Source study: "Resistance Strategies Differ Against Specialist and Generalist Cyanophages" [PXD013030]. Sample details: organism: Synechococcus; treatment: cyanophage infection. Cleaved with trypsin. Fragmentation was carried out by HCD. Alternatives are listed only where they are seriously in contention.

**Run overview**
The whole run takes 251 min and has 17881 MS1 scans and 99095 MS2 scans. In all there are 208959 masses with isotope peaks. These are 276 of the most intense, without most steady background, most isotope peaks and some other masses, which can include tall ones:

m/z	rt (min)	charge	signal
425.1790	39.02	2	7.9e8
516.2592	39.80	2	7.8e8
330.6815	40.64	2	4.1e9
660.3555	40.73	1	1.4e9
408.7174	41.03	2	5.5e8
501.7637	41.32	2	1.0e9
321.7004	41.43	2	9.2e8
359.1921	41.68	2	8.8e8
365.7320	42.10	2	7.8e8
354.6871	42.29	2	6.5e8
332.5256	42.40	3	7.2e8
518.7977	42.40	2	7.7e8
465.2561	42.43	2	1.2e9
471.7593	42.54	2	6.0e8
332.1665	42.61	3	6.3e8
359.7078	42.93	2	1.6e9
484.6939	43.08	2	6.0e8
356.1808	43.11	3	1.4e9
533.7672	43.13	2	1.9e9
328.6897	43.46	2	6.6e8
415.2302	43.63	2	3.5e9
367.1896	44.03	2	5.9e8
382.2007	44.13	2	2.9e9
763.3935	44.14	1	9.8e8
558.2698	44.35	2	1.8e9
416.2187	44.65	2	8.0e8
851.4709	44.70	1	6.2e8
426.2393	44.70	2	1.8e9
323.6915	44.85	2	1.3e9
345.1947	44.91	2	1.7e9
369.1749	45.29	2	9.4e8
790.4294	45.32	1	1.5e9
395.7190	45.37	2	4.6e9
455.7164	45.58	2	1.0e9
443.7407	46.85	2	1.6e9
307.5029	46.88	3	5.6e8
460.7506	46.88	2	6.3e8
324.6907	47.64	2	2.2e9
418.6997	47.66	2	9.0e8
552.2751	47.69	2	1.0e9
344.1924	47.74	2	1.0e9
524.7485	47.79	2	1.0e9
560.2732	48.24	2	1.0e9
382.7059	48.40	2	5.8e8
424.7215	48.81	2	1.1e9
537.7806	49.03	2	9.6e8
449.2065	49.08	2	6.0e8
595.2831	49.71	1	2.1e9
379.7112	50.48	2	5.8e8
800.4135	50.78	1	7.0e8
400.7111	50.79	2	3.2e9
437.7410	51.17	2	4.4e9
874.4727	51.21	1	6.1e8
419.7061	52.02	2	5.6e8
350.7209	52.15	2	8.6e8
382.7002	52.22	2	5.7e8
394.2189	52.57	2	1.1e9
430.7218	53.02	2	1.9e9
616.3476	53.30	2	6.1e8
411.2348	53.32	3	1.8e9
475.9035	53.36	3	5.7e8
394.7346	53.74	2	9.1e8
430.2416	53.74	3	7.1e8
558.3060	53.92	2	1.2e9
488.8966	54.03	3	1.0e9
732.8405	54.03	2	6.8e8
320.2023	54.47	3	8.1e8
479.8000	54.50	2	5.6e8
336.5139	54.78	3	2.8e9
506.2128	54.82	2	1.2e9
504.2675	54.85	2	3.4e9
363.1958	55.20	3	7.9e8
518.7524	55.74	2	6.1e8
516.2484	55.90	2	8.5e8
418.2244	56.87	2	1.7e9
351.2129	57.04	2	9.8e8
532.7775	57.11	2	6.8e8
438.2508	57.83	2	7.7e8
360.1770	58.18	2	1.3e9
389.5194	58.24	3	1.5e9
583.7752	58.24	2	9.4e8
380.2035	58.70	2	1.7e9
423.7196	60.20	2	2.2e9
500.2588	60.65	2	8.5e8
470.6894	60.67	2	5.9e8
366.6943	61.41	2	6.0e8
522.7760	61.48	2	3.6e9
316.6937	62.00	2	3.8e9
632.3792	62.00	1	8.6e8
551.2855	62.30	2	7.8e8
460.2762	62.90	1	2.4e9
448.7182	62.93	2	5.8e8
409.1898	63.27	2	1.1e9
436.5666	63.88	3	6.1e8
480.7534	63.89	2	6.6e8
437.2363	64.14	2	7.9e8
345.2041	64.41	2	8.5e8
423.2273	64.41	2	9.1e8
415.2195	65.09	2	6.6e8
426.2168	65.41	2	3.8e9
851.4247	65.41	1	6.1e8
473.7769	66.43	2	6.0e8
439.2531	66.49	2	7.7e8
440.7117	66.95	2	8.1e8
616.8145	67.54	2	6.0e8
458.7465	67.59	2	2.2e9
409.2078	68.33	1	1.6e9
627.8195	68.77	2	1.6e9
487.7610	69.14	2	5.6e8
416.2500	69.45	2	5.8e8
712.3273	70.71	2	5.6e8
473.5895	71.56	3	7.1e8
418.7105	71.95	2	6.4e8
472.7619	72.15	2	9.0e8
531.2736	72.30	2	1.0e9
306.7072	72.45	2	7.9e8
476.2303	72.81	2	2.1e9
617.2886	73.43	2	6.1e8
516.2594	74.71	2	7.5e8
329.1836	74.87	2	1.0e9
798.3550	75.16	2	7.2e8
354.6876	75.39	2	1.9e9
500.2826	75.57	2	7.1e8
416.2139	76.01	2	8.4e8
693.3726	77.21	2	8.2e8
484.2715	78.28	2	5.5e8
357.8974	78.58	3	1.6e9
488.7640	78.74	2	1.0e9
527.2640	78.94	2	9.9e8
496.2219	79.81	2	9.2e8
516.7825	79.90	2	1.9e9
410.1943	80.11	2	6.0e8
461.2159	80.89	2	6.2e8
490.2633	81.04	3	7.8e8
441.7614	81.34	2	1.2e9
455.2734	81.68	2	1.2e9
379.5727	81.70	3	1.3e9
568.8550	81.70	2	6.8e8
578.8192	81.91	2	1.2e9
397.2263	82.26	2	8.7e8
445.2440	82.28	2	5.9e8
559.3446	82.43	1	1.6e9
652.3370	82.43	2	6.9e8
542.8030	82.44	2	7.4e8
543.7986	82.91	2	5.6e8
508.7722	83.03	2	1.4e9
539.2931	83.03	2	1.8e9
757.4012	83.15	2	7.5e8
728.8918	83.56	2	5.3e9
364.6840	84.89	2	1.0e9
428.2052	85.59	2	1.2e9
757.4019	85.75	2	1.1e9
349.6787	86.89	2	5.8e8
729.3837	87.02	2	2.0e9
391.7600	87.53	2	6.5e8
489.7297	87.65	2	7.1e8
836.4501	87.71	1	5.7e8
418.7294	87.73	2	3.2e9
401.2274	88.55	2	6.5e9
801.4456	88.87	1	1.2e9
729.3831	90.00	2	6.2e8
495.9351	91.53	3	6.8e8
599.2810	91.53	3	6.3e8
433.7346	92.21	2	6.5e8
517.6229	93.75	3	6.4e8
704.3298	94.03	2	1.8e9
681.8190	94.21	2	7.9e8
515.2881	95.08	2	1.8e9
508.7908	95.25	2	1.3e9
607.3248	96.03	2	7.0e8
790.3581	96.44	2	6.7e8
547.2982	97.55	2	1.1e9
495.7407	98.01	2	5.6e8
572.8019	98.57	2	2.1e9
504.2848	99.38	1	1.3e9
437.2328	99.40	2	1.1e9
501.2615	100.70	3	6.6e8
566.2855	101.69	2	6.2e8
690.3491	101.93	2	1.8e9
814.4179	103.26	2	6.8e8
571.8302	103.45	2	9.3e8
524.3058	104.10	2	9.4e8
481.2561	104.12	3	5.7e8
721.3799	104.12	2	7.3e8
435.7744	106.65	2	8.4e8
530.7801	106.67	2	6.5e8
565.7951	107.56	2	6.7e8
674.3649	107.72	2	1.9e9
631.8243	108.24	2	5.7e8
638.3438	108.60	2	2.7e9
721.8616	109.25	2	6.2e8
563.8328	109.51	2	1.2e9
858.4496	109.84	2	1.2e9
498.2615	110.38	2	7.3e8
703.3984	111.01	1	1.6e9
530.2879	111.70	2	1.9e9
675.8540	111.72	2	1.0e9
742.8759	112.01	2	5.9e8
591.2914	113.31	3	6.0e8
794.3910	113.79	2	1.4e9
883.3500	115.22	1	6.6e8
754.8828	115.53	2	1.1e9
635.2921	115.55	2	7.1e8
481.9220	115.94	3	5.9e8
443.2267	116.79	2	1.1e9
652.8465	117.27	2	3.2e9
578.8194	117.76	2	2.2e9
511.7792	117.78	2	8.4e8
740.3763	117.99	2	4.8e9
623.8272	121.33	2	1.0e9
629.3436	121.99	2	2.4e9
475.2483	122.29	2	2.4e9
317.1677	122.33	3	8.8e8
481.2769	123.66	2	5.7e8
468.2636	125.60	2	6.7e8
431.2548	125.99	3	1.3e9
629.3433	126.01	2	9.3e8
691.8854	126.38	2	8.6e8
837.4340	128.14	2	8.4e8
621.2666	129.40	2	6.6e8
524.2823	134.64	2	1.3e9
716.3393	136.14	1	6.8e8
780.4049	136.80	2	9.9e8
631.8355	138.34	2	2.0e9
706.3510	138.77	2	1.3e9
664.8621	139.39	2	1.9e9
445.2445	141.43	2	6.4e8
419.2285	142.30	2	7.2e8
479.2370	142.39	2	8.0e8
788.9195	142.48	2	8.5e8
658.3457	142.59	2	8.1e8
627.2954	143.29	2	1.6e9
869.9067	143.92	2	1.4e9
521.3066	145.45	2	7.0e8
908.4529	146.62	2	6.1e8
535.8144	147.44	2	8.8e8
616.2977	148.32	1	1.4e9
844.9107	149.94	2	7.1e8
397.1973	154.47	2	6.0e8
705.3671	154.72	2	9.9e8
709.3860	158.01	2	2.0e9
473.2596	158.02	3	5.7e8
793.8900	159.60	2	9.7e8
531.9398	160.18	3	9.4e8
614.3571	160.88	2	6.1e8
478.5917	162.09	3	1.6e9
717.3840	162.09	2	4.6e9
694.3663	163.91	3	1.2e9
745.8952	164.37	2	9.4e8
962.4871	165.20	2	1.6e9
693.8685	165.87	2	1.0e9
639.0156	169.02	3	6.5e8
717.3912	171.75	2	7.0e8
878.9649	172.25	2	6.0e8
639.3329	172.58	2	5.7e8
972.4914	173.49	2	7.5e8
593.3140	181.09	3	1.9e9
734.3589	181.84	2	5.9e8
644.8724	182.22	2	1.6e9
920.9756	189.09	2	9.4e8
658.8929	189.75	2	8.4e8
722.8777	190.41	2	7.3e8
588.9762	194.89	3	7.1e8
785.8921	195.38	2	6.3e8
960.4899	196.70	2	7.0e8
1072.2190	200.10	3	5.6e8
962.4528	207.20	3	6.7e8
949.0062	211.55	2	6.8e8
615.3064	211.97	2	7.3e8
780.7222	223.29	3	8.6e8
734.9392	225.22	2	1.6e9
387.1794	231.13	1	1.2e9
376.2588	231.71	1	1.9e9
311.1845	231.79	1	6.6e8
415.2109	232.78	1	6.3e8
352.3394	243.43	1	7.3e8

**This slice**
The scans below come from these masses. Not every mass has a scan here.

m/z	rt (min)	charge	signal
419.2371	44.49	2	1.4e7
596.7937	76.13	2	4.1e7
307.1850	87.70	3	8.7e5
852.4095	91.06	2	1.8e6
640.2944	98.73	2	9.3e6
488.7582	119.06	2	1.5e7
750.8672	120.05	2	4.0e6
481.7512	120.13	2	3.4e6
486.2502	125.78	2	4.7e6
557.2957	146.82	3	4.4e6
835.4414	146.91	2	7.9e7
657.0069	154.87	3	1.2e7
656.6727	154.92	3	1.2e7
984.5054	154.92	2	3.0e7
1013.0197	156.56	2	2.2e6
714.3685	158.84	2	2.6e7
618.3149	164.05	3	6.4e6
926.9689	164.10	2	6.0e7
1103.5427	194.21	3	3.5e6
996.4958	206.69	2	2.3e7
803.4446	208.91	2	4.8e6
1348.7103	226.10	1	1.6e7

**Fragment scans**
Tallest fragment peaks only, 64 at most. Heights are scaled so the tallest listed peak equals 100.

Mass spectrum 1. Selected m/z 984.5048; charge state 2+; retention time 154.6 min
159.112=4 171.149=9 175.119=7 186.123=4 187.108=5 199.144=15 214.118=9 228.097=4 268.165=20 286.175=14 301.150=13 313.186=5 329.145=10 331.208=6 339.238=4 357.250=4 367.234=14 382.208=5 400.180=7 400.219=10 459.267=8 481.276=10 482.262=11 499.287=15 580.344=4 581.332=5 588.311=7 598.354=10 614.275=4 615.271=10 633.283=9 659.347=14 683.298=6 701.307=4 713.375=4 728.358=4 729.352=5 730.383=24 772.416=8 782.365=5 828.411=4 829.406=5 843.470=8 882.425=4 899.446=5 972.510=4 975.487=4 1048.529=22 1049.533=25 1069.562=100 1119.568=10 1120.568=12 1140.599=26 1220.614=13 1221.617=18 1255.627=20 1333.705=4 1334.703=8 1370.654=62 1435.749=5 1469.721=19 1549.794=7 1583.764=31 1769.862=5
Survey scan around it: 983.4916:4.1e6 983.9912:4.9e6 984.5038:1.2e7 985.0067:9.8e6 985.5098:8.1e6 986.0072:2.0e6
Annotation: {"175.12": "y1 +R", "331.21": "y3 +GV", "459.27": "y4 +Q", "588.31": "y5 +E", "659.35": "y6 +A", "730.38": "y7 +A", "843.47": "y8 +I", "972.51": "y9 +E", "1069.56": "y10 +P", "1140.60": "y11 +A", "1255.63": "y12 +D", "1370.65": "y13 +D", "1469.72": "y14 +V", "1583.76": "y15 +N", "1769.86": "y17 +SV", "199.14": "b2 +VV", "286.18": "b3 +S", "499.29": "b5 +VN", "598.35": "b6 +V", "713.38": "b7 +D", "828.41": "b8 +D", "899.45": "b9 +A", "268.17": "b3-H2O", "367.23": "b4-H2O", "481.28": "b5-H2O", "482.26": "b5-NH3", "580.34": "b6-H2O", "581.33": "b6-NH3", "882.43": "b9-NH3", "1220.61": "b12-H2O", "171.15": "a2", "159.11": "VS-CO internal", "186.12": "VN-CO internal", "187.11": "VS internal", "214.12": "VN internal", "301.15": "SVN internal", "313.19": "VNV internal", "329.15": "NVD internal", "400.18": "AAEQ internal", "400.22": "VSVN internal", "1221.62": "b12-H2O M+1"}
Possible identities:
  VVSVNVDDAPEIAAEQGVR (very strong, 99%)

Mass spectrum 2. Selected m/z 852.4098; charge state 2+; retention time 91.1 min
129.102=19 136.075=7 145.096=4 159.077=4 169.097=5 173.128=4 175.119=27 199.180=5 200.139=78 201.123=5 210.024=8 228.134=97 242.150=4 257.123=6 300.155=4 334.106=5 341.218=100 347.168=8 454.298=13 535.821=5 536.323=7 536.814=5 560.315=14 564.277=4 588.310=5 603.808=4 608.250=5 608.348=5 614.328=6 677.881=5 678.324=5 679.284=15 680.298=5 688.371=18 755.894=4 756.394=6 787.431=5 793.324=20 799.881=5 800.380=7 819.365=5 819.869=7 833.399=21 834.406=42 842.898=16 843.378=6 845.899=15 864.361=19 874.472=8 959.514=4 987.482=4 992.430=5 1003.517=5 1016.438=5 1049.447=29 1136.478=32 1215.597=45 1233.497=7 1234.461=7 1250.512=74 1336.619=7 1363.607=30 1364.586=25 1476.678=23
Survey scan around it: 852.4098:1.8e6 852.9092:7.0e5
Annotation: {"175.12": "y1 +R", "347.17": "y3 +GD", "608.25": "y5 +C[+57.0215]T", "679.28": "y6 +A", "793.32": "y7 +N", "864.36": "y8 +A", "992.43": "y9 +Q", "1049.45": "y10 +G", "1136.48": "y11 +S", "1250.51": "y12 +N", "1363.61": "y13 +I", "1476.68": "y14 +L", "228.13": "b2 +[+57.0215]-AV", "341.22": "b3 +L", "454.30": "b4 +I", "1233.50": "y12-NH3", "200.14": "a2", "159.08": "TG internal", "257.12": "GQA internal"}
Possible identities:
  [+57.0215]-AVLINSGQANAC[+57.0215]TGDR (moderate, 75%)

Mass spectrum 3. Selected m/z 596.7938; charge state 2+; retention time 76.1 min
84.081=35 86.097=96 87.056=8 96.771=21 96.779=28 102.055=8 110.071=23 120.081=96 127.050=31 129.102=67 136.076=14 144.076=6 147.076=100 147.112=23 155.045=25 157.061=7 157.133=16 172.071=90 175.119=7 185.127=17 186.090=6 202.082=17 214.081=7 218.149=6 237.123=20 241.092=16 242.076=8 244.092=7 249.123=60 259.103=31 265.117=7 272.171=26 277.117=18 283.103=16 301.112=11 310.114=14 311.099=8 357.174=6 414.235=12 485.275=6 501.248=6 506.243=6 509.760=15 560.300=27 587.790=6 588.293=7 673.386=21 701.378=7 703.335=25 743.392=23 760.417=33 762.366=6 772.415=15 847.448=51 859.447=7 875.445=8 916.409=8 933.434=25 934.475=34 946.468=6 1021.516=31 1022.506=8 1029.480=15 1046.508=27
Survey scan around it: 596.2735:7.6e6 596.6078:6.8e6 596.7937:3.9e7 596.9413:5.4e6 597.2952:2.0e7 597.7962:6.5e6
Annotation: {"147.08": "y2 +AG", "560.30": "y6", "673.39": "y7 +L", "760.42": "y8 +S", "847.45": "y9 +S", "934.48": "y10 +S", "1021.52": "y11 +S", "172.07": "b2 +GN", "259.10": "b3 +S", "1046.51": "b11", "357.17": "y4-H2O", "743.39": "y8-NH3", "155.05": "b2-NH3", "241.09": "b3-H2O", "242.08": "b3-NH3", "1029.48": "b11-NH3", "144.08": "a2", "587.79": "precursor-H2O++", "157.13": "LA-CO internal", "185.13": "LA internal", "202.08": "NS internal", "414.24": "LKGD internal", "84.08": "imm K-NH3", "86.10": "imm L/I", "87.06": "imm N", "588.29": "precursor-H2O++ M+1"}
Possible identities:
  GNSSSSLKGDLAG (very strong, 99%)

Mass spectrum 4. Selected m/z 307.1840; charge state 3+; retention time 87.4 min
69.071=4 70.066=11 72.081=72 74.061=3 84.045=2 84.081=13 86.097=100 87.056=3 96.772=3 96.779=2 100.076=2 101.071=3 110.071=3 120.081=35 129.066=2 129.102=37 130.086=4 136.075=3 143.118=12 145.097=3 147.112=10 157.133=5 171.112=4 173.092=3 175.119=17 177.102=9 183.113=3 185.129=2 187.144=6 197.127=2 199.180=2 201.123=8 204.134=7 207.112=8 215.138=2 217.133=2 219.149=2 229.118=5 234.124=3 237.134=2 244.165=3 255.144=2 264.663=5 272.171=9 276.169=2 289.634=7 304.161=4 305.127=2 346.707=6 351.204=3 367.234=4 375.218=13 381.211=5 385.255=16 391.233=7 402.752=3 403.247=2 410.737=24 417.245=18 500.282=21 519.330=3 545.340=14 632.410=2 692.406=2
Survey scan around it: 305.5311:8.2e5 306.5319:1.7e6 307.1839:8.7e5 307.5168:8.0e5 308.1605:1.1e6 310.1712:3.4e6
Annotation: -
Possible identities: not identified

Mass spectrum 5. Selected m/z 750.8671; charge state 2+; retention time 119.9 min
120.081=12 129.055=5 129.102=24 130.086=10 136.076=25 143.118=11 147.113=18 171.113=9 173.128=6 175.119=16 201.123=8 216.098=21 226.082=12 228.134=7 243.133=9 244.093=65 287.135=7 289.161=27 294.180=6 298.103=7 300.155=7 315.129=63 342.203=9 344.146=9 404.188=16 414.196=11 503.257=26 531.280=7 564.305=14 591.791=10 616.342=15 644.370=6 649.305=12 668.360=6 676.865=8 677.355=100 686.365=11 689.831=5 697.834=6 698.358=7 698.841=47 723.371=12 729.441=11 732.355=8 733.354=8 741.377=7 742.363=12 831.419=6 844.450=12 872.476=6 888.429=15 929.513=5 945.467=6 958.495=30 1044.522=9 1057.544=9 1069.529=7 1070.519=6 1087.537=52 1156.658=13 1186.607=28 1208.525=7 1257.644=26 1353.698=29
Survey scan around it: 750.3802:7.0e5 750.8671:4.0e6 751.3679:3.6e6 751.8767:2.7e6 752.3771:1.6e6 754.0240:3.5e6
Annotation: {"175.12": "y1 +R", "289.16": "y2 +N", "404.19": "y3 +D", "503.26": "y4 +V", "616.34": "y5 +I", "844.45": "y7 +DL", "958.50": "y8 +N", "1087.54": "y9 +E", "1186.61": "y10 +V", "1257.64": "y11 +A", "244.09": "b2 +NE", "315.13": "b3 +A", "414.20": "b4 +V", "1069.53": "y9-H2O", "1070.52": "y9-NH3", "226.08": "b2-H2O", "298.10": "b3-NH3", "216.10": "a2", "287.14": "a3", "143.12": "AV-CO internal", "171.11": "AV internal", "300.16": "EAV internal", "342.20": "DLI internal"}
Possible identities:
  NEAVENDLIVDNR (very strong, 99%)

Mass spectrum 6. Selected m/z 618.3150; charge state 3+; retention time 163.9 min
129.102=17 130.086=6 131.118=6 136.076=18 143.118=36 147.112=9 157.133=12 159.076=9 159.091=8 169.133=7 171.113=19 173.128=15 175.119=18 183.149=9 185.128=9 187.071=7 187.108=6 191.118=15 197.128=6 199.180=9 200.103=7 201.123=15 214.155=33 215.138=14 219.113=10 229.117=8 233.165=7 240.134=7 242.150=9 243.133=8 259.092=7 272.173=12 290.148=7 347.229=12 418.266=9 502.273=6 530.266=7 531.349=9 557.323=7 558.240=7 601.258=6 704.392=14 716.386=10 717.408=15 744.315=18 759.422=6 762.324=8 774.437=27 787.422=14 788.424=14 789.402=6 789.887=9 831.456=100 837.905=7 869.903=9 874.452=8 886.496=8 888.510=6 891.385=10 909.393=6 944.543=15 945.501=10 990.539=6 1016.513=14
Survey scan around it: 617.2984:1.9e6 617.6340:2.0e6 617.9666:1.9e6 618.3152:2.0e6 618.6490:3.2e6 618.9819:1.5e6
Annotation: {"147.11": "y1 +K", "347.23": "y3 +SL", "418.27": "y4 +A", "531.35": "y5 +L", "717.41": "y7 +GE", "774.44": "y8 +G", "831.46": "y9 +G", "944.54": "y10 +I", "171.11": "b2 +AV", "762.32": "b9", "909.39": "b10 +F", "129.10": "y1-H2O", "130.09": "y1-NH3", "201.12": "y4-NH3++", "789.89": "y17-NH3++", "240.13": "b3-H2O", "744.32": "b9-H2O", "891.39": "b10-H2O", "143.12": "a2", "157.13": "LA-CO internal", "159.08": "SA internal", "185.13": "LA internal", "187.07": "AD internal", "187.11": "VS internal", "215.14": "EL-CO internal", "243.13": "EL internal"}
Possible identities:
  AVSADSSGSFIGGGELASLK (very strong, 99%)

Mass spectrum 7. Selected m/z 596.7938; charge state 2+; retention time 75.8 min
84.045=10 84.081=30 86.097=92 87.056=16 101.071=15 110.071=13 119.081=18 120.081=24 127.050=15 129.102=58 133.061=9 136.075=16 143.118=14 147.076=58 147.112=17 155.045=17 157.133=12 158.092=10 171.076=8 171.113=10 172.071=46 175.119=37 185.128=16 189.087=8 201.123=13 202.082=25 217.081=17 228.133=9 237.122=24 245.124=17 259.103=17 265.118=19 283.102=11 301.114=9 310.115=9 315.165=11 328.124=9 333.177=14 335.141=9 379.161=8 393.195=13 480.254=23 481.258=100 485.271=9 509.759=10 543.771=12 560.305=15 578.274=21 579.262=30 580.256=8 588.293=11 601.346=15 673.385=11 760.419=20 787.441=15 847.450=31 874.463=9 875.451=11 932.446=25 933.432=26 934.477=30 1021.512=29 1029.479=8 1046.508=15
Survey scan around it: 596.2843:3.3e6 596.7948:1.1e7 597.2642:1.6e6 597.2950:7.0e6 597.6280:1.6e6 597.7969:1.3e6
The same precursor as scan 3 and at about the same time. Recurring here: that scan's b11, y2, y6, y7, y8, y9, y10 and y11.
Annotation: {"147.08": "y2 +AG", "560.31": "y6", "673.39": "y7 +L", "760.42": "y8 +S", "847.45": "y9 +S", "934.48": "y10 +S", "1021.51": "y11 +S", "172.07": "b2 +GN", "259.10": "b3 +S", "933.43": "b10", "1046.51": "b11 +L", "155.05": "b2-NH3", "328.12": "b4-H2O", "1029.48": "b11-NH3", "84.08": "imm K-NH3", "86.10": "imm L/I", "87.06": "imm N"}
Possible identities:
  GNSSSSLKGDLAG (very strong, 99%)

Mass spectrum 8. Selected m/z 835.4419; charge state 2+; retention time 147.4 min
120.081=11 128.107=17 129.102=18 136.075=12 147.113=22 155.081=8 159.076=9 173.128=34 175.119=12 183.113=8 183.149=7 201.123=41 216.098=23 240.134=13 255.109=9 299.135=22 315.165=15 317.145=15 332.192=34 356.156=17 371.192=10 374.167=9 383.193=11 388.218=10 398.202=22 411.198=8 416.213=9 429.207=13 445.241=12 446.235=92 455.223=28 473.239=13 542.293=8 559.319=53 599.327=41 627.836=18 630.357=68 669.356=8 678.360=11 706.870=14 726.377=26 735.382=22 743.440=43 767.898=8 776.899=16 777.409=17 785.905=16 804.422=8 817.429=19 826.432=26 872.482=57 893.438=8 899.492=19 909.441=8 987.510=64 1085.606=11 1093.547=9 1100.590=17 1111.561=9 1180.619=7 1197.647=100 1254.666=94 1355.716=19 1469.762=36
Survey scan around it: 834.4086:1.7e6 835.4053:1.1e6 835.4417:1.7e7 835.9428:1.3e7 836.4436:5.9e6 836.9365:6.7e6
Annotation: {"147.11": "y1 +K", "332.19": "y3 +GQ", "446.24": "y4 +N", "559.32": "y5 +I", "630.36": "y6 +A", "743.44": "y7 +L", "872.48": "y8 +E", "987.51": "y9 +D", "1100.59": "y10 +L", "1197.65": "y11 +P", "599.33": "y11++", "1254.67": "y12 +G", "627.84": "y12++", "1355.72": "y13 +T", "678.36": "y13++", "706.87": "y14++ +G", "1469.76": "y15 +G", "735.38": "y15++", "785.91": "y16++ +T", "201.12": "b2 +VT", "315.17": "b4 +GG", "416.21": "b5 +T", "473.24": "b6 +G", "1111.56": "b12", "129.10": "y1-H2O", "429.21": "y4-NH3", "542.29": "y5-NH3", "1180.62": "y11-NH3", "669.36": "y13-H2O++", "726.38": "y15-H2O++", "776.90": "y16-H2O++", "183.11": "b2-H2O", "240.13": "b3-H2O", "398.20": "b5-H2O", "455.22": "b6-H2O", "1093.55": "b12-H2O", "173.13": "a2", "388.22": "a5", "445.24": "a6", "826.43": "precursor-H2O++", "155.08": "GP internal", "159.08": "TG internal", "216.10": "TGG internal", "317.15": "TGGT internal", "383.19": "GPLD internal"}
Possible identities:
  VTGGTGPLDELAINGQK (very strong, 99%)

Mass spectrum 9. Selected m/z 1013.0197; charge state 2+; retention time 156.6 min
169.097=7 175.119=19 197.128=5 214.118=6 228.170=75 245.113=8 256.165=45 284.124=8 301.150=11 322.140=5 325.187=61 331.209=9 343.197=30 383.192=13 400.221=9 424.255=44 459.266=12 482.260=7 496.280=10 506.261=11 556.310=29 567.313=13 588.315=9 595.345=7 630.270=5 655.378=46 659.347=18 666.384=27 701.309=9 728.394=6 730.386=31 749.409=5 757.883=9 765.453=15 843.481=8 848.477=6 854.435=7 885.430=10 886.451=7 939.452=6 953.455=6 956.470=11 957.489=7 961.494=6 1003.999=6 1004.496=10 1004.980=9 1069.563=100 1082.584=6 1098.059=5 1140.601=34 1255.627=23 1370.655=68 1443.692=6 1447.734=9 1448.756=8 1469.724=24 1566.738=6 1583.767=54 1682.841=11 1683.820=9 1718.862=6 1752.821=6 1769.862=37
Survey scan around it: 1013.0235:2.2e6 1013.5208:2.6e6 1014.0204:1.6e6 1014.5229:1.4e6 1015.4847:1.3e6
Against scan 1, the neutral mass is about 57.03 Da heavier. Recurring here: that scan's y7, y10, y11, y12, y13, y14, y15 and y17. Moved by the same mass: scan 1's b3 to 343.20, b5 to 556.31, b6 to 655.38, b8 to 885.43, b9 to 956.47.
Annotation: {"175.12": "y1 +R", "331.21": "y3 +GV", "459.27": "y4 +Q", "588.32": "y5 +E", "659.35": "y6 +A", "730.39": "y7 +A", "1069.56": "y10 +PEI", "1140.60": "y11 +A", "1255.63": "y12 +D", "1370.66": "y13 +D", "1469.72": "y14 +V", "1583.77": "y15 +N", "1682.84": "y16 +V", "1769.86": "y17 +S", "256.17": "b2 +[+57.0215]-VV", "343.20": "b3 +S", "556.31": "b5 +VN", "655.38": "b6 +V", "885.43": "b8 +DD", "956.47": "b9 +A", "325.19": "b3-H2O", "424.26": "b4-H2O", "228.17": "a2", "1004.50": "precursor-NH3++", "169.10": "AP internal", "214.12": "VN internal", "284.12": "DAP internal", "301.15": "SVN internal", "400.22": "VSVN internal", "482.26": "PEIAA internal"}
Possible identities:
  [+57.0215]-VVSVNVDDAPEIAAEQGVR (moderate, 70%)

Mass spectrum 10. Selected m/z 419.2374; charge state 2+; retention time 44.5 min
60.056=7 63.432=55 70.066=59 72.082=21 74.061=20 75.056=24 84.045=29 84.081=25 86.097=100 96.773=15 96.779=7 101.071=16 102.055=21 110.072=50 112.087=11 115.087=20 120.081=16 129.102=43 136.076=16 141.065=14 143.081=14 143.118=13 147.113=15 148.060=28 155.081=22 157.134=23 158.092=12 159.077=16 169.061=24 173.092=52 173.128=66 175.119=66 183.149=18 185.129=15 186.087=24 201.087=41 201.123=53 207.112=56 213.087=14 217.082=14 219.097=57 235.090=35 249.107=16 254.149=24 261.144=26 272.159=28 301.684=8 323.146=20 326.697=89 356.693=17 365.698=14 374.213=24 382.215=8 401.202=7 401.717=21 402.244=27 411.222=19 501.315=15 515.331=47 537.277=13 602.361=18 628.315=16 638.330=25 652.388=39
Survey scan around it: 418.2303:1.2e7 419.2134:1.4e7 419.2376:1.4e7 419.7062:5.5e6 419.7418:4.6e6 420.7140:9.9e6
Annotation: {"175.12": "y1 +R", "402.24": "y3 +QV", "515.33": "y4 +L", "652.39": "y5 +H", "326.70": "y5++", "186.09": "b2 +GQ", "323.15": "b3 +H", "382.22": "y6-NH3++", "169.06": "b2-NH3", "158.09": "a2", "72.08": "imm V", "84.05": "imm Q-NH3", "86.10": "imm L/I", "101.07": "imm Q", "110.07": "imm H", "112.09": "imm R-NH3"}
Possible identities:
  GQHLQVR (strong, 90%)

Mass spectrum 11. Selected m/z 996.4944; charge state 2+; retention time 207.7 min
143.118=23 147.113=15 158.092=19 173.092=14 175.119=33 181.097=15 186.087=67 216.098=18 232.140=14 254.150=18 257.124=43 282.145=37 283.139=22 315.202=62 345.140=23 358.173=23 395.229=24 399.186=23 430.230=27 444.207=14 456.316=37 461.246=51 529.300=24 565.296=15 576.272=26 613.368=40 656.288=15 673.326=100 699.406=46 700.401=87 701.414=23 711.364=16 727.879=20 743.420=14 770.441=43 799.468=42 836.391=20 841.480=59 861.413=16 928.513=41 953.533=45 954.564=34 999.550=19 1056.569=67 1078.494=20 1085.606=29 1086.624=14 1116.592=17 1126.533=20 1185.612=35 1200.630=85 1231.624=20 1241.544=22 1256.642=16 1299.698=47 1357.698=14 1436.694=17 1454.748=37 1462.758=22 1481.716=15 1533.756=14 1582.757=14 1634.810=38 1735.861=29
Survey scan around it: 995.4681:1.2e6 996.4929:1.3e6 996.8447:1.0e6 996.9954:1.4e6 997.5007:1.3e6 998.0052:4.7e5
Annotation: {"147.11": "y1 +K", "315.20": "y3 +PA", "430.23": "y4 +D", "529.30": "y5 +V", "699.41": "y7 +GI", "770.44": "y8 +A", "841.48": "y9 +A", "954.56": "y10 +L", "1085.61": "y11 +M", "1200.63": "y12 +D", "1299.70": "y13 +V", "1462.76": "y14 +Y", "1634.81": "y16 +GD", "1735.86": "y17 +T", "186.09": "b2 +NA", "257.12": "b3 +A", "358.17": "b4 +T", "158.09": "a2", "345.14": "ATGD internal"}
Possible identities:
  NAATGDYVDMLAAGIVDPAK (very strong, 99%)

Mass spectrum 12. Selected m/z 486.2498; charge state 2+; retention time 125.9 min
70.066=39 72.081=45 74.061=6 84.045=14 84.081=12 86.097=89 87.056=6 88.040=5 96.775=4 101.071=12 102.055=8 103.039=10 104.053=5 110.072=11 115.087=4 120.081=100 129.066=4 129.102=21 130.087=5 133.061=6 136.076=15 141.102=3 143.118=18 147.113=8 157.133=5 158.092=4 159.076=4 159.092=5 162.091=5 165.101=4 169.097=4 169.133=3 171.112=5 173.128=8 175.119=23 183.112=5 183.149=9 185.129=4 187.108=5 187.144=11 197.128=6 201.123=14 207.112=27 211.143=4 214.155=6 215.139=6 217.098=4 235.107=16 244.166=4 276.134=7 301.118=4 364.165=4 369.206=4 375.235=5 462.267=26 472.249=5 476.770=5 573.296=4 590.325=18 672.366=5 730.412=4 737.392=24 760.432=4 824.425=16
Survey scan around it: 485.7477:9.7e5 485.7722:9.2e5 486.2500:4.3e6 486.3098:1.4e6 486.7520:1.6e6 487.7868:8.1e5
Annotation: {"175.12": "y1 +R", "375.24": "y3 +SI", "462.27": "y4 +S", "590.33": "y5 +Q", "737.39": "y6 +F", "824.43": "y7 +S", "235.11": "b2 +FS", "158.09": "y1-NH3", "573.30": "y5-NH3", "217.10": "b2-H2O", "364.17": "b3-H2O", "207.11": "a2", "173.13": "SI-CO internal", "183.11": "SI-H2O internal", "201.12": "SI internal", "276.13": "FQ internal", "84.05": "imm Q-NH3", "86.10": "imm L/I", "101.07": "imm Q", "120.08": "imm F"}
Possible identities:
  FSFQSSIR (very strong, 99%)

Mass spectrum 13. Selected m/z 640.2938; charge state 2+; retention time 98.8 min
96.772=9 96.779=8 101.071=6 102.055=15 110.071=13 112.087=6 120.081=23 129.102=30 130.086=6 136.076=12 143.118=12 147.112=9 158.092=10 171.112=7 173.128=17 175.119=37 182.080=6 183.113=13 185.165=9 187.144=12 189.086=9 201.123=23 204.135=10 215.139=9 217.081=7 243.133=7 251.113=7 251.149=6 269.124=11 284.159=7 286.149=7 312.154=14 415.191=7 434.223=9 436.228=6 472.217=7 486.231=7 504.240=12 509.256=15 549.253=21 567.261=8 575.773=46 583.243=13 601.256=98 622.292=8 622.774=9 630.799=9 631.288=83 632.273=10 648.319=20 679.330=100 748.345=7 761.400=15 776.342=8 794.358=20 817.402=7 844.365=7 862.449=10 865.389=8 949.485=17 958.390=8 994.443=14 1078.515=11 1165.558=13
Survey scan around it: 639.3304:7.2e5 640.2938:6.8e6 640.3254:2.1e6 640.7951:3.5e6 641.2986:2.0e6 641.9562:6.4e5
Annotation: {"175.12": "y1 +R", "436.23": "y3 +NF", "679.33": "y5 +GW", "794.36": "y6 +N[+0.9840]", "865.39": "y7 +A", "994.44": "y8 +E", "575.77": "y9++ +R", "286.15": "b2 +ER", "415.19": "b3 +E", "486.23": "b4 +A", "601.26": "b5 +N[+0.9840]", "844.37": "b7 +GW", "958.39": "b8 +N", "158.09": "y1-NH3", "567.26": "y9-NH3++", "269.12": "b2-NH3", "583.24": "b5-H2O", "102.06": "a1", "631.29": "precursor-H2O++", "472.22": "REAN[+0.9840] internal", "112.09": "imm R-NH3", "120.08": "imm F"}
Possible identities:
  EREAN[+0.9840]GWNFR (very strong, 99%)

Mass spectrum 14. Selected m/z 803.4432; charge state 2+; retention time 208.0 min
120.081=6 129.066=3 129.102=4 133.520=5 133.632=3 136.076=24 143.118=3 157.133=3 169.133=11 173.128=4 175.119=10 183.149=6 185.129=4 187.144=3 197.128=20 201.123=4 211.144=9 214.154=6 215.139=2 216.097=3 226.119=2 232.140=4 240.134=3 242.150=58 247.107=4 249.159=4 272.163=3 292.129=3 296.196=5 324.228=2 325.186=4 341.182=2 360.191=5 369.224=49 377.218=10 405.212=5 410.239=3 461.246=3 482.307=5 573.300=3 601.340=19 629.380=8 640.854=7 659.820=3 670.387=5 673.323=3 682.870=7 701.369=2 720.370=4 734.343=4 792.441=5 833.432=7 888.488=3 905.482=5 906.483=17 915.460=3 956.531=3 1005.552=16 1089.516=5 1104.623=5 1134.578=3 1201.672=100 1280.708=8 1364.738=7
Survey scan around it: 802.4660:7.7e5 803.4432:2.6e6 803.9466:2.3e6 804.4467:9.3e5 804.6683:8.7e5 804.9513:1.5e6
Annotation: -
Possible identities: no confident match

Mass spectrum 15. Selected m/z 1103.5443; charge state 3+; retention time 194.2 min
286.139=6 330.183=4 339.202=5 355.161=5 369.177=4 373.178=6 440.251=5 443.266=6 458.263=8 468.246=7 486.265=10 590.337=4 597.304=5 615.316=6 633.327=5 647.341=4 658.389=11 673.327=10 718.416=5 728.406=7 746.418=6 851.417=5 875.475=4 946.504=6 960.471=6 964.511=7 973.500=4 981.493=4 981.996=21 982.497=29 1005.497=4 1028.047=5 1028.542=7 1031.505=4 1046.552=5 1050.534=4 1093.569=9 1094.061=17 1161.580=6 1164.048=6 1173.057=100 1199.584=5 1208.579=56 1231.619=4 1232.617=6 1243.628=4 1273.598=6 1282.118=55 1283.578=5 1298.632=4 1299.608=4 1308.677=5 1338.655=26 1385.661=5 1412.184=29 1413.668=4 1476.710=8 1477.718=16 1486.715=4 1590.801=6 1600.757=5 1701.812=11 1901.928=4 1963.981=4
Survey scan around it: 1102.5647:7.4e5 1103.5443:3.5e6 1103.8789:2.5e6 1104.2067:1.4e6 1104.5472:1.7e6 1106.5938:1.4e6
Annotation: {"658.39": "y6", "1046.55": "y10", "1161.58": "y11 +D", "1298.63": "y12 +H", "1385.66": "y13 +S", "1486.72": "y14 +T", "1600.76": "y15 +N", "1701.81": "y16 +T", "851.42": "y16++", "1901.93": "y18 +TV", "1173.06": "y22++", "1208.58": "y23++ +A", "1282.12": "y24++ +F", "1338.66": "y25++ +L", "1412.18": "y26++ +F", "286.14": "b3 +VGE", "373.18": "b4 +S", "486.27": "b5 +I", "633.33": "b6 +F", "746.42": "b7 +L", "964.51": "b9 +FA", "443.27": "y4-NH3", "1028.54": "y10-H2O", "1164.05": "y22-H2O++", "1199.58": "y23-H2O++", "1273.60": "y24-NH3++", "355.16": "b4-H2O", "468.25": "b5-H2O", "615.32": "b6-H2O", "728.41": "b7-H2O", "875.48": "b8-H2O", "946.50": "b9-H2O", "458.26": "a5", "718.42": "a7"}
Possible identities:
  VGESIFLFAPSC[+57.0215]VTVTNTSHDEASTPTVVSR (very strong, 99%)

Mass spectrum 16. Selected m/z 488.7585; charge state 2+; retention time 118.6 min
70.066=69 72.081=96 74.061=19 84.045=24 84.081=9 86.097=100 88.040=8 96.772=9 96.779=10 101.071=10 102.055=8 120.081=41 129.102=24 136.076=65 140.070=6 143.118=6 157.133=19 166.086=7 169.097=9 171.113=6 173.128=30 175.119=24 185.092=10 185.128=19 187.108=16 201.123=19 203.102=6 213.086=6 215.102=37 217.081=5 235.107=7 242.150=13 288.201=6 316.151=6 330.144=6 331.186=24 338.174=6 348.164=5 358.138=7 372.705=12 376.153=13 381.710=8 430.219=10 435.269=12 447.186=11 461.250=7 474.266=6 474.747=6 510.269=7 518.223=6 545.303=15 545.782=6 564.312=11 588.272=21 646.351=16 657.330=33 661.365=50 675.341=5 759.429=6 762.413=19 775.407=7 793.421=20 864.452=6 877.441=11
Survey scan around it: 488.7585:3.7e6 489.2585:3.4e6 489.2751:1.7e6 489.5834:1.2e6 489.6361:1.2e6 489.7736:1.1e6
Annotation: {"175.12": "y1 +R", "288.20": "y2 +I", "435.27": "y3 +F", "564.31": "y4 +E", "661.37": "y5 +P", "331.19": "y5++", "762.41": "y6 +T", "381.71": "y6++", "877.44": "y7 +D", "215.10": "b2 +VD", "316.15": "b3 +T", "372.71": "y6-H2O++", "430.22": "y7-H2O++", "187.11": "a2", "217.08": "DT internal", "70.07": "imm P", "72.08": "imm V", "74.06": "imm T", "84.05": "imm E-H2O", "86.10": "imm L/I", "88.04": "imm D", "102.06": "imm E", "120.08": "imm F"}
Possible identities:
  VDTPEFIR (very strong, 99%)

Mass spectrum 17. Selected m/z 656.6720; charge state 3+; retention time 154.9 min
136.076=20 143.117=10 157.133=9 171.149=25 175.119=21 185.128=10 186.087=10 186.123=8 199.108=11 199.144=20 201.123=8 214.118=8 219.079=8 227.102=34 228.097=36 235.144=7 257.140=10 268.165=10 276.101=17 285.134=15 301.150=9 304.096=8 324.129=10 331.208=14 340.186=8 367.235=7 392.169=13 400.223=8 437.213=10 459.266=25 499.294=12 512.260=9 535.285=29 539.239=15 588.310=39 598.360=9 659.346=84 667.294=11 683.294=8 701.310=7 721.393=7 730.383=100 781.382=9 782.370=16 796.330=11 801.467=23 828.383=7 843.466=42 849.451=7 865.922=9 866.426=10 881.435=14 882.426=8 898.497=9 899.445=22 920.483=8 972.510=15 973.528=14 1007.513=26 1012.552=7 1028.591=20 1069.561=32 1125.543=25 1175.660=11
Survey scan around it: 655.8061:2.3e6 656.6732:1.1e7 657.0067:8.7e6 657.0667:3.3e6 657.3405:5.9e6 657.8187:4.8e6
The same neutral mass as scan 1, at another charge and at about the same time. Recurring here: that scan's y3, y4, y5, y6, y7, y8, y9 and y10.
Annotation: {"175.12": "y1 +R", "331.21": "y3 +GV", "459.27": "y4 +Q", "588.31": "y5 +E", "659.35": "y6 +A", "730.38": "y7 +A", "843.47": "y8 +I", "972.51": "y9 +E", "1069.56": "y10 +P", "535.29": "y10++", "199.14": "b2 +VV", "598.36": "b6", "899.45": "b9 +DDA", "1125.54": "b11 +PE", "268.17": "b3-H2O", "367.24": "b4-H2O", "881.44": "b9-H2O", "882.43": "b9-NH3", "171.15": "a2", "157.13": "IA-CO internal", "185.13": "IA internal", "186.09": "QG internal", "186.12": "VN-CO internal", "199.11": "PE-CO internal", "214.12": "VN internal", "227.10": "PE internal", "301.15": "SVN internal", "340.19": "PEI internal"}
Possible identities:
  VVSVNVDDAPEIAAEQGVR (very strong, 99%)

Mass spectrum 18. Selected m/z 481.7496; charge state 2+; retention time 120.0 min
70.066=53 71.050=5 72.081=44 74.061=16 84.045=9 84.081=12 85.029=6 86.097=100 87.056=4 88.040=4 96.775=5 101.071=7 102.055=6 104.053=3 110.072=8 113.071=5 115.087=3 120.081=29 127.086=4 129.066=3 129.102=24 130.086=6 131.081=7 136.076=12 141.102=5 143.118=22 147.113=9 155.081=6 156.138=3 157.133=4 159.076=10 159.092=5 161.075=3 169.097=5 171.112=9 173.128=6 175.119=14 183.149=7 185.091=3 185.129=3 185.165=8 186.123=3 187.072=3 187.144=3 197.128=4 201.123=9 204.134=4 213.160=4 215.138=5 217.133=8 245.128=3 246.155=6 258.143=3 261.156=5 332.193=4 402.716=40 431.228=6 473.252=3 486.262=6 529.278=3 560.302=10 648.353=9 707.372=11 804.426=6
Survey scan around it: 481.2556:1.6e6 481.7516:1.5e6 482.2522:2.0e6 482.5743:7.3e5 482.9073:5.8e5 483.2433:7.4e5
Annotation: {"147.11": "y1 +K", "204.13": "y2 +G", "261.16": "y3 +G", "332.19": "y4 +A", "560.30": "y6 +DL", "707.37": "y7 +F", "804.43": "y8 +P", "402.72": "y8++", "431.23": "y9++ +G", "159.08": "b2 +TG", "129.10": "y1-H2O", "130.09": "y1-NH3", "186.12": "y2-H2O", "74.06": "a1", "131.08": "a2", "101.07": "AG-CO internal", "127.09": "GP-CO internal", "129.07": "AG internal", "155.08": "GP internal", "157.13": "LA-CO internal", "185.13": "LA internal", "217.13": "PF-CO internal", "245.13": "PF internal", "70.07": "imm P", "84.08": "imm K-NH3", "86.10": "imm L/I", "88.04": "imm D", "120.08": "imm F"}
Possible identities:
  TGPFDLAGGK (very strong, 99%)

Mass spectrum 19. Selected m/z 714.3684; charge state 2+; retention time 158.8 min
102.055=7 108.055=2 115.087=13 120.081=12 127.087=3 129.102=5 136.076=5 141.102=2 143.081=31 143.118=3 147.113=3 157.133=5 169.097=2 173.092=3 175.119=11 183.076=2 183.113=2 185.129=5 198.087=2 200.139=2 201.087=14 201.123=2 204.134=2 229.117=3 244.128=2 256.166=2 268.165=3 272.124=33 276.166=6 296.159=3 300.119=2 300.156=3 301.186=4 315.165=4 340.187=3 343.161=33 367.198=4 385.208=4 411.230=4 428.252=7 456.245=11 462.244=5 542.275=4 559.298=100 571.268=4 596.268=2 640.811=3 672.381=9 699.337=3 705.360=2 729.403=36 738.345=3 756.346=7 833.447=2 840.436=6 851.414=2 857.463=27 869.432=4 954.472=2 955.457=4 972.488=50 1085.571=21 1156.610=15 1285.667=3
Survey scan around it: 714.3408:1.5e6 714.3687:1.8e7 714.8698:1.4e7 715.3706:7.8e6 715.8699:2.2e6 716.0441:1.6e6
Annotation: {"175.12": "y1 +R", "276.17": "y2 +T", "462.24": "y3 +W", "559.30": "y4 +P", "672.38": "y5 +L", "729.40": "y6 +G", "857.46": "y7 +Q", "972.49": "y8 +D", "1085.57": "y9 +L", "1156.61": "y10 +A", "143.08": "b2 +AA", "272.12": "b3 +E", "343.16": "b4 +A", "456.25": "b5 +L", "571.27": "b6 +D", "699.34": "b7 +Q", "756.35": "b8 +G", "869.43": "b9 +L", "542.28": "y4-NH3", "840.44": "y7-NH3", "954.47": "y8-H2O", "955.46": "y8-NH3", "738.35": "b8-H2O", "115.09": "a2", "244.13": "a3", "315.17": "a4", "428.25": "a5", "705.36": "precursor-H2O++", "157.13": "AL-CO internal", "173.09": "AE-CO internal", "183.08": "AE-H2O internal", "185.13": "AL internal", "201.09": "AE internal", "201.12": "LD-CO internal", "229.12": "LD internal", "268.17": "GLP internal", "300.16": "ALD internal", "385.21": "AEAL internal", "102.06": "imm E"}
Possible identities:
  AAEALDQGLPWTR (very strong, 99%)

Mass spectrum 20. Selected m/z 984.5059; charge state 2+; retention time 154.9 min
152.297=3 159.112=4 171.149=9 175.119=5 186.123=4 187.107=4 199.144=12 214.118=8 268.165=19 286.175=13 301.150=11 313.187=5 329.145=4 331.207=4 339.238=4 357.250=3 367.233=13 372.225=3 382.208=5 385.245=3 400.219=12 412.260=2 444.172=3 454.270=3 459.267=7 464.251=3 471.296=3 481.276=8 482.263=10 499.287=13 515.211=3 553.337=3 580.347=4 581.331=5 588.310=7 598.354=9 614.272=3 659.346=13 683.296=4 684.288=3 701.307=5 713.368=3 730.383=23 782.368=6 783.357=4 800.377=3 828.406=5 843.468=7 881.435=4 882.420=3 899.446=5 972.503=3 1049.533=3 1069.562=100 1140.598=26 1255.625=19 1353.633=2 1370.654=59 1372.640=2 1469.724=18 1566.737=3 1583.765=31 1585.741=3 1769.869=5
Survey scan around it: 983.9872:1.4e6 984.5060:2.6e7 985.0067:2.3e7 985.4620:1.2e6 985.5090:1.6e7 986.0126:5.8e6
Same precursor as scan 1 and at about the same time. The peaks in common include scan 1's y9, y10, y11, y12, y13, y14, y15 and y17.
Annotation: {"175.12": "y1 +R", "331.21": "y3 +GV", "459.27": "y4 +Q", "588.31": "y5 +E", "659.35": "y6 +A", "730.38": "y7 +A", "843.47": "y8 +I", "972.50": "y9 +E", "1069.56": "y10 +P", "1140.60": "y11 +A", "1255.63": "y12 +D", "1370.65": "y13 +D", "1469.72": "y14 +V", "1583.77": "y15 +N", "1769.87": "y17 +SV", "199.14": "b2 +VV", "286.18": "b3 +S", "385.25": "b4 +V", "499.29": "b5 +N", "598.35": "b6 +V", "828.41": "b8 +DD", "899.45": "b9 +A", "1353.63": "y13-NH3", "1566.74": "y15-NH3", "268.17": "b3-H2O", "367.23": "b4-H2O", "481.28": "b5-H2O", "482.26": "b5-NH3", "580.35": "b6-H2O", "581.33": "b6-NH3", "881.44": "b9-H2O", "882.42": "b9-NH3", "171.15": "a2", "357.25": "a4", "471.30": "a5", "159.11": "VS-CO internal", "186.12": "VN-CO internal", "187.11": "VS internal", "214.12": "VN internal", "301.15": "SVN internal", "313.19": "VNV internal", "329.15": "NVD internal", "400.22": "VSVN internal", "444.17": "NVDD internal"}
Possible identities:
  VVSVNVDDAPEIAAEQGVR (very strong, 99%)

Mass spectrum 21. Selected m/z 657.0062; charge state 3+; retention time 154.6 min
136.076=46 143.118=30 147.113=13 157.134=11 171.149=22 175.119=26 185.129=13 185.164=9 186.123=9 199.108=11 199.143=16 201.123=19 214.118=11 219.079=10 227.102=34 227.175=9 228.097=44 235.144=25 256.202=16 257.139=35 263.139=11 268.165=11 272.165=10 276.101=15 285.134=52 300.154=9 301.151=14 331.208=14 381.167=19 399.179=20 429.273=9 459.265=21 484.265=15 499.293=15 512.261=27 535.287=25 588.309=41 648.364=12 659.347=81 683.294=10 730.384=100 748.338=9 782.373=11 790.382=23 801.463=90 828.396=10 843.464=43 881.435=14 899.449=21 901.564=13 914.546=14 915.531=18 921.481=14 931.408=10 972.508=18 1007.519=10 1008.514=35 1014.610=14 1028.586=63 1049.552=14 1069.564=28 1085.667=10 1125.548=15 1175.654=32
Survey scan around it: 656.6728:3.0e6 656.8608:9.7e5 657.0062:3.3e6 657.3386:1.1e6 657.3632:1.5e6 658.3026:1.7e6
Annotation: {"175.12": "y1 +R", "331.21": "y3 +GV", "459.27": "y4 +Q", "588.31": "y5 +E", "659.35": "y6 +A", "730.38": "y7 +A", "843.46": "y8 +I", "972.51": "y9 +E", "1069.56": "y10 +P", "535.29": "y10++", "199.14": "b2 +VV", "499.29": "b5 +SVN", "828.40": "b8 +VDD", "899.45": "b9 +A", "1125.55": "b11 +PE", "268.17": "b3-H2O", "881.44": "b9-H2O", "171.15": "a2", "301.15": "SVN internal"}
Possible identities:
  VVSVNVDDAPEIAAEQGVR with an M+1 precursor (very strong, 99%)

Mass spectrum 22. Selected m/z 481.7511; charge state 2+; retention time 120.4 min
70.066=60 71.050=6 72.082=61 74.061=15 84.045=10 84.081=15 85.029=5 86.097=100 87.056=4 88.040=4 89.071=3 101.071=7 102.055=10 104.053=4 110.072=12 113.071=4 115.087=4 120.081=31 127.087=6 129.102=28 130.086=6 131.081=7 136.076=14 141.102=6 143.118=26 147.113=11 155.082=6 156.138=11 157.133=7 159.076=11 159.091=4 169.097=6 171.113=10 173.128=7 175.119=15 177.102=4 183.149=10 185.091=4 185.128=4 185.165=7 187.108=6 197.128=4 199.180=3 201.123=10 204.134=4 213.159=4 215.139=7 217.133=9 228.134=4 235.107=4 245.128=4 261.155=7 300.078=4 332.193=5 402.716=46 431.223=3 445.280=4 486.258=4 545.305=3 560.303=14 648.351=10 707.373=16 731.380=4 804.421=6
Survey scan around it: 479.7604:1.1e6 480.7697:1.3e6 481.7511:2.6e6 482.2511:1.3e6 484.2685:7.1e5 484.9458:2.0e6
The same precursor as scan 18 and at about the same time. Recurring here: scan 18's y2, y3, y4, y6, y7, y8, y8++ and y9++.
Annotation: {"147.11": "y1 +K", "204.13": "y2 +G", "261.16": "y3 +G", "332.19": "y4 +A", "445.28": "y5 +L", "560.30": "y6 +D", "707.37": "y7 +F", "804.42": "y8 +P", "402.72": "y8++", "431.22": "y9++ +G", "159.08": "b2 +TG", "129.10": "y1-H2O", "130.09": "y1-NH3", "187.11": "y2-NH3", "74.06": "a1", "131.08": "a2", "228.13": "a3", "127.09": "GP-CO internal", "155.08": "GP internal", "157.13": "LA-CO internal", "185.13": "LA internal", "217.13": "PF-CO internal", "245.13": "PF internal", "70.07": "imm P", "84.08": "imm K-NH3", "86.10": "imm L/I", "88.04": "imm D", "120.08": "imm F"}
Possible identities:
  TGPFDLAGGK (very strong, 99%)

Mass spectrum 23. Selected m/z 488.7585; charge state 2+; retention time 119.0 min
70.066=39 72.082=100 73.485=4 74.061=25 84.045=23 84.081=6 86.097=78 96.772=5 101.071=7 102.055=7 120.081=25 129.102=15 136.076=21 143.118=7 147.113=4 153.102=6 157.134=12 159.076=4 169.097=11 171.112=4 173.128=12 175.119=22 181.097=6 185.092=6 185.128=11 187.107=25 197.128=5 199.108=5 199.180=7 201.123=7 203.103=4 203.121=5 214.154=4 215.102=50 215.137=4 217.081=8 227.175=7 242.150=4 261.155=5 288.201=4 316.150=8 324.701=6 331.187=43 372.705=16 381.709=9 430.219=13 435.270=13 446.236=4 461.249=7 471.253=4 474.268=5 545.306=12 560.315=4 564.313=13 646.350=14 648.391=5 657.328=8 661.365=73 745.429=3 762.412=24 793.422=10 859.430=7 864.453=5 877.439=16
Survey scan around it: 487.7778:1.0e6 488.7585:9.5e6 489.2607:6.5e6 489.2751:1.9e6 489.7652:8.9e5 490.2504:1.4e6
Same precursor as scan 16 and at about the same time. The peaks in common include scan 16's y2, y3, y4, y5, y5++, y6, y6++ and y7.
Annotation: {"175.12": "y1 +R", "288.20": "y2 +I", "435.27": "y3 +F", "564.31": "y4 +E", "661.37": "y5 +P", "331.19": "y5++", "762.41": "y6 +T", "381.71": "y6++", "877.44": "y7 +D", "215.10": "b2 +VD", "316.15": "b3 +T", "372.71": "y6-H2O++", "859.43": "y7-H2O", "430.22": "y7-H2O++", "187.11": "a2", "171.11": "TP-CO internal", "181.10": "TP-H2O internal", "199.11": "TP internal", "217.08": "DT internal", "70.07": "imm P", "72.08": "imm V", "74.06": "imm T", "84.05": "imm E-H2O", "86.10": "imm L/I", "102.06": "imm E", "120.08": "imm F"}
Possible identities:
  VDTPEFIR (very strong, 99%)

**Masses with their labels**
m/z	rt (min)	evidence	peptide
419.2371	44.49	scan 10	GQHLQVR
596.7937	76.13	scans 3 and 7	GNSSSSLKGDLAG
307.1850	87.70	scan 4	unassigned
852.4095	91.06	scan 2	[+57.0215]-AVLINSGQANAC[+57.0215]TGDR (uncertain)
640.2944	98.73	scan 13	EREAN[+0.9840]GWNFR
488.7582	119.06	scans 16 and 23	VDTPEFIR
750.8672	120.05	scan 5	NEAVENDLIVDNR
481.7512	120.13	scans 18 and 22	TGPFDLAGGK
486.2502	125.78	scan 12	FSFQSSIR
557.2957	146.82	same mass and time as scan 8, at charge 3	VTGGTGPLDELAINGQK
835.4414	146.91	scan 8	VTGGTGPLDELAINGQK
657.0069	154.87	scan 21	VVSVNVDDAPEIAAEQGVR with an M+1 precursor
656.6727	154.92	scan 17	VVSVNVDDAPEIAAEQGVR
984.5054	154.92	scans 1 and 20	VVSVNVDDAPEIAAEQGVR
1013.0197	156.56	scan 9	[+57.0215]-VVSVNVDDAPEIAAEQGVR (uncertain)
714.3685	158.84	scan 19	AAEALDQGLPWTR
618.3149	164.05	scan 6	AVSADSSGSFIGGGELASLK
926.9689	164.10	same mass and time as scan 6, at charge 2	AVSADSSGSFIGGGELASLK
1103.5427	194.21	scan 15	VGESIFLFAPSC[+57.0215]VTVTNTSHDEASTPTVVSR
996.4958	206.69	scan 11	NAATGDYVDMLAAGIVDPAK
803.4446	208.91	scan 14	unassigned
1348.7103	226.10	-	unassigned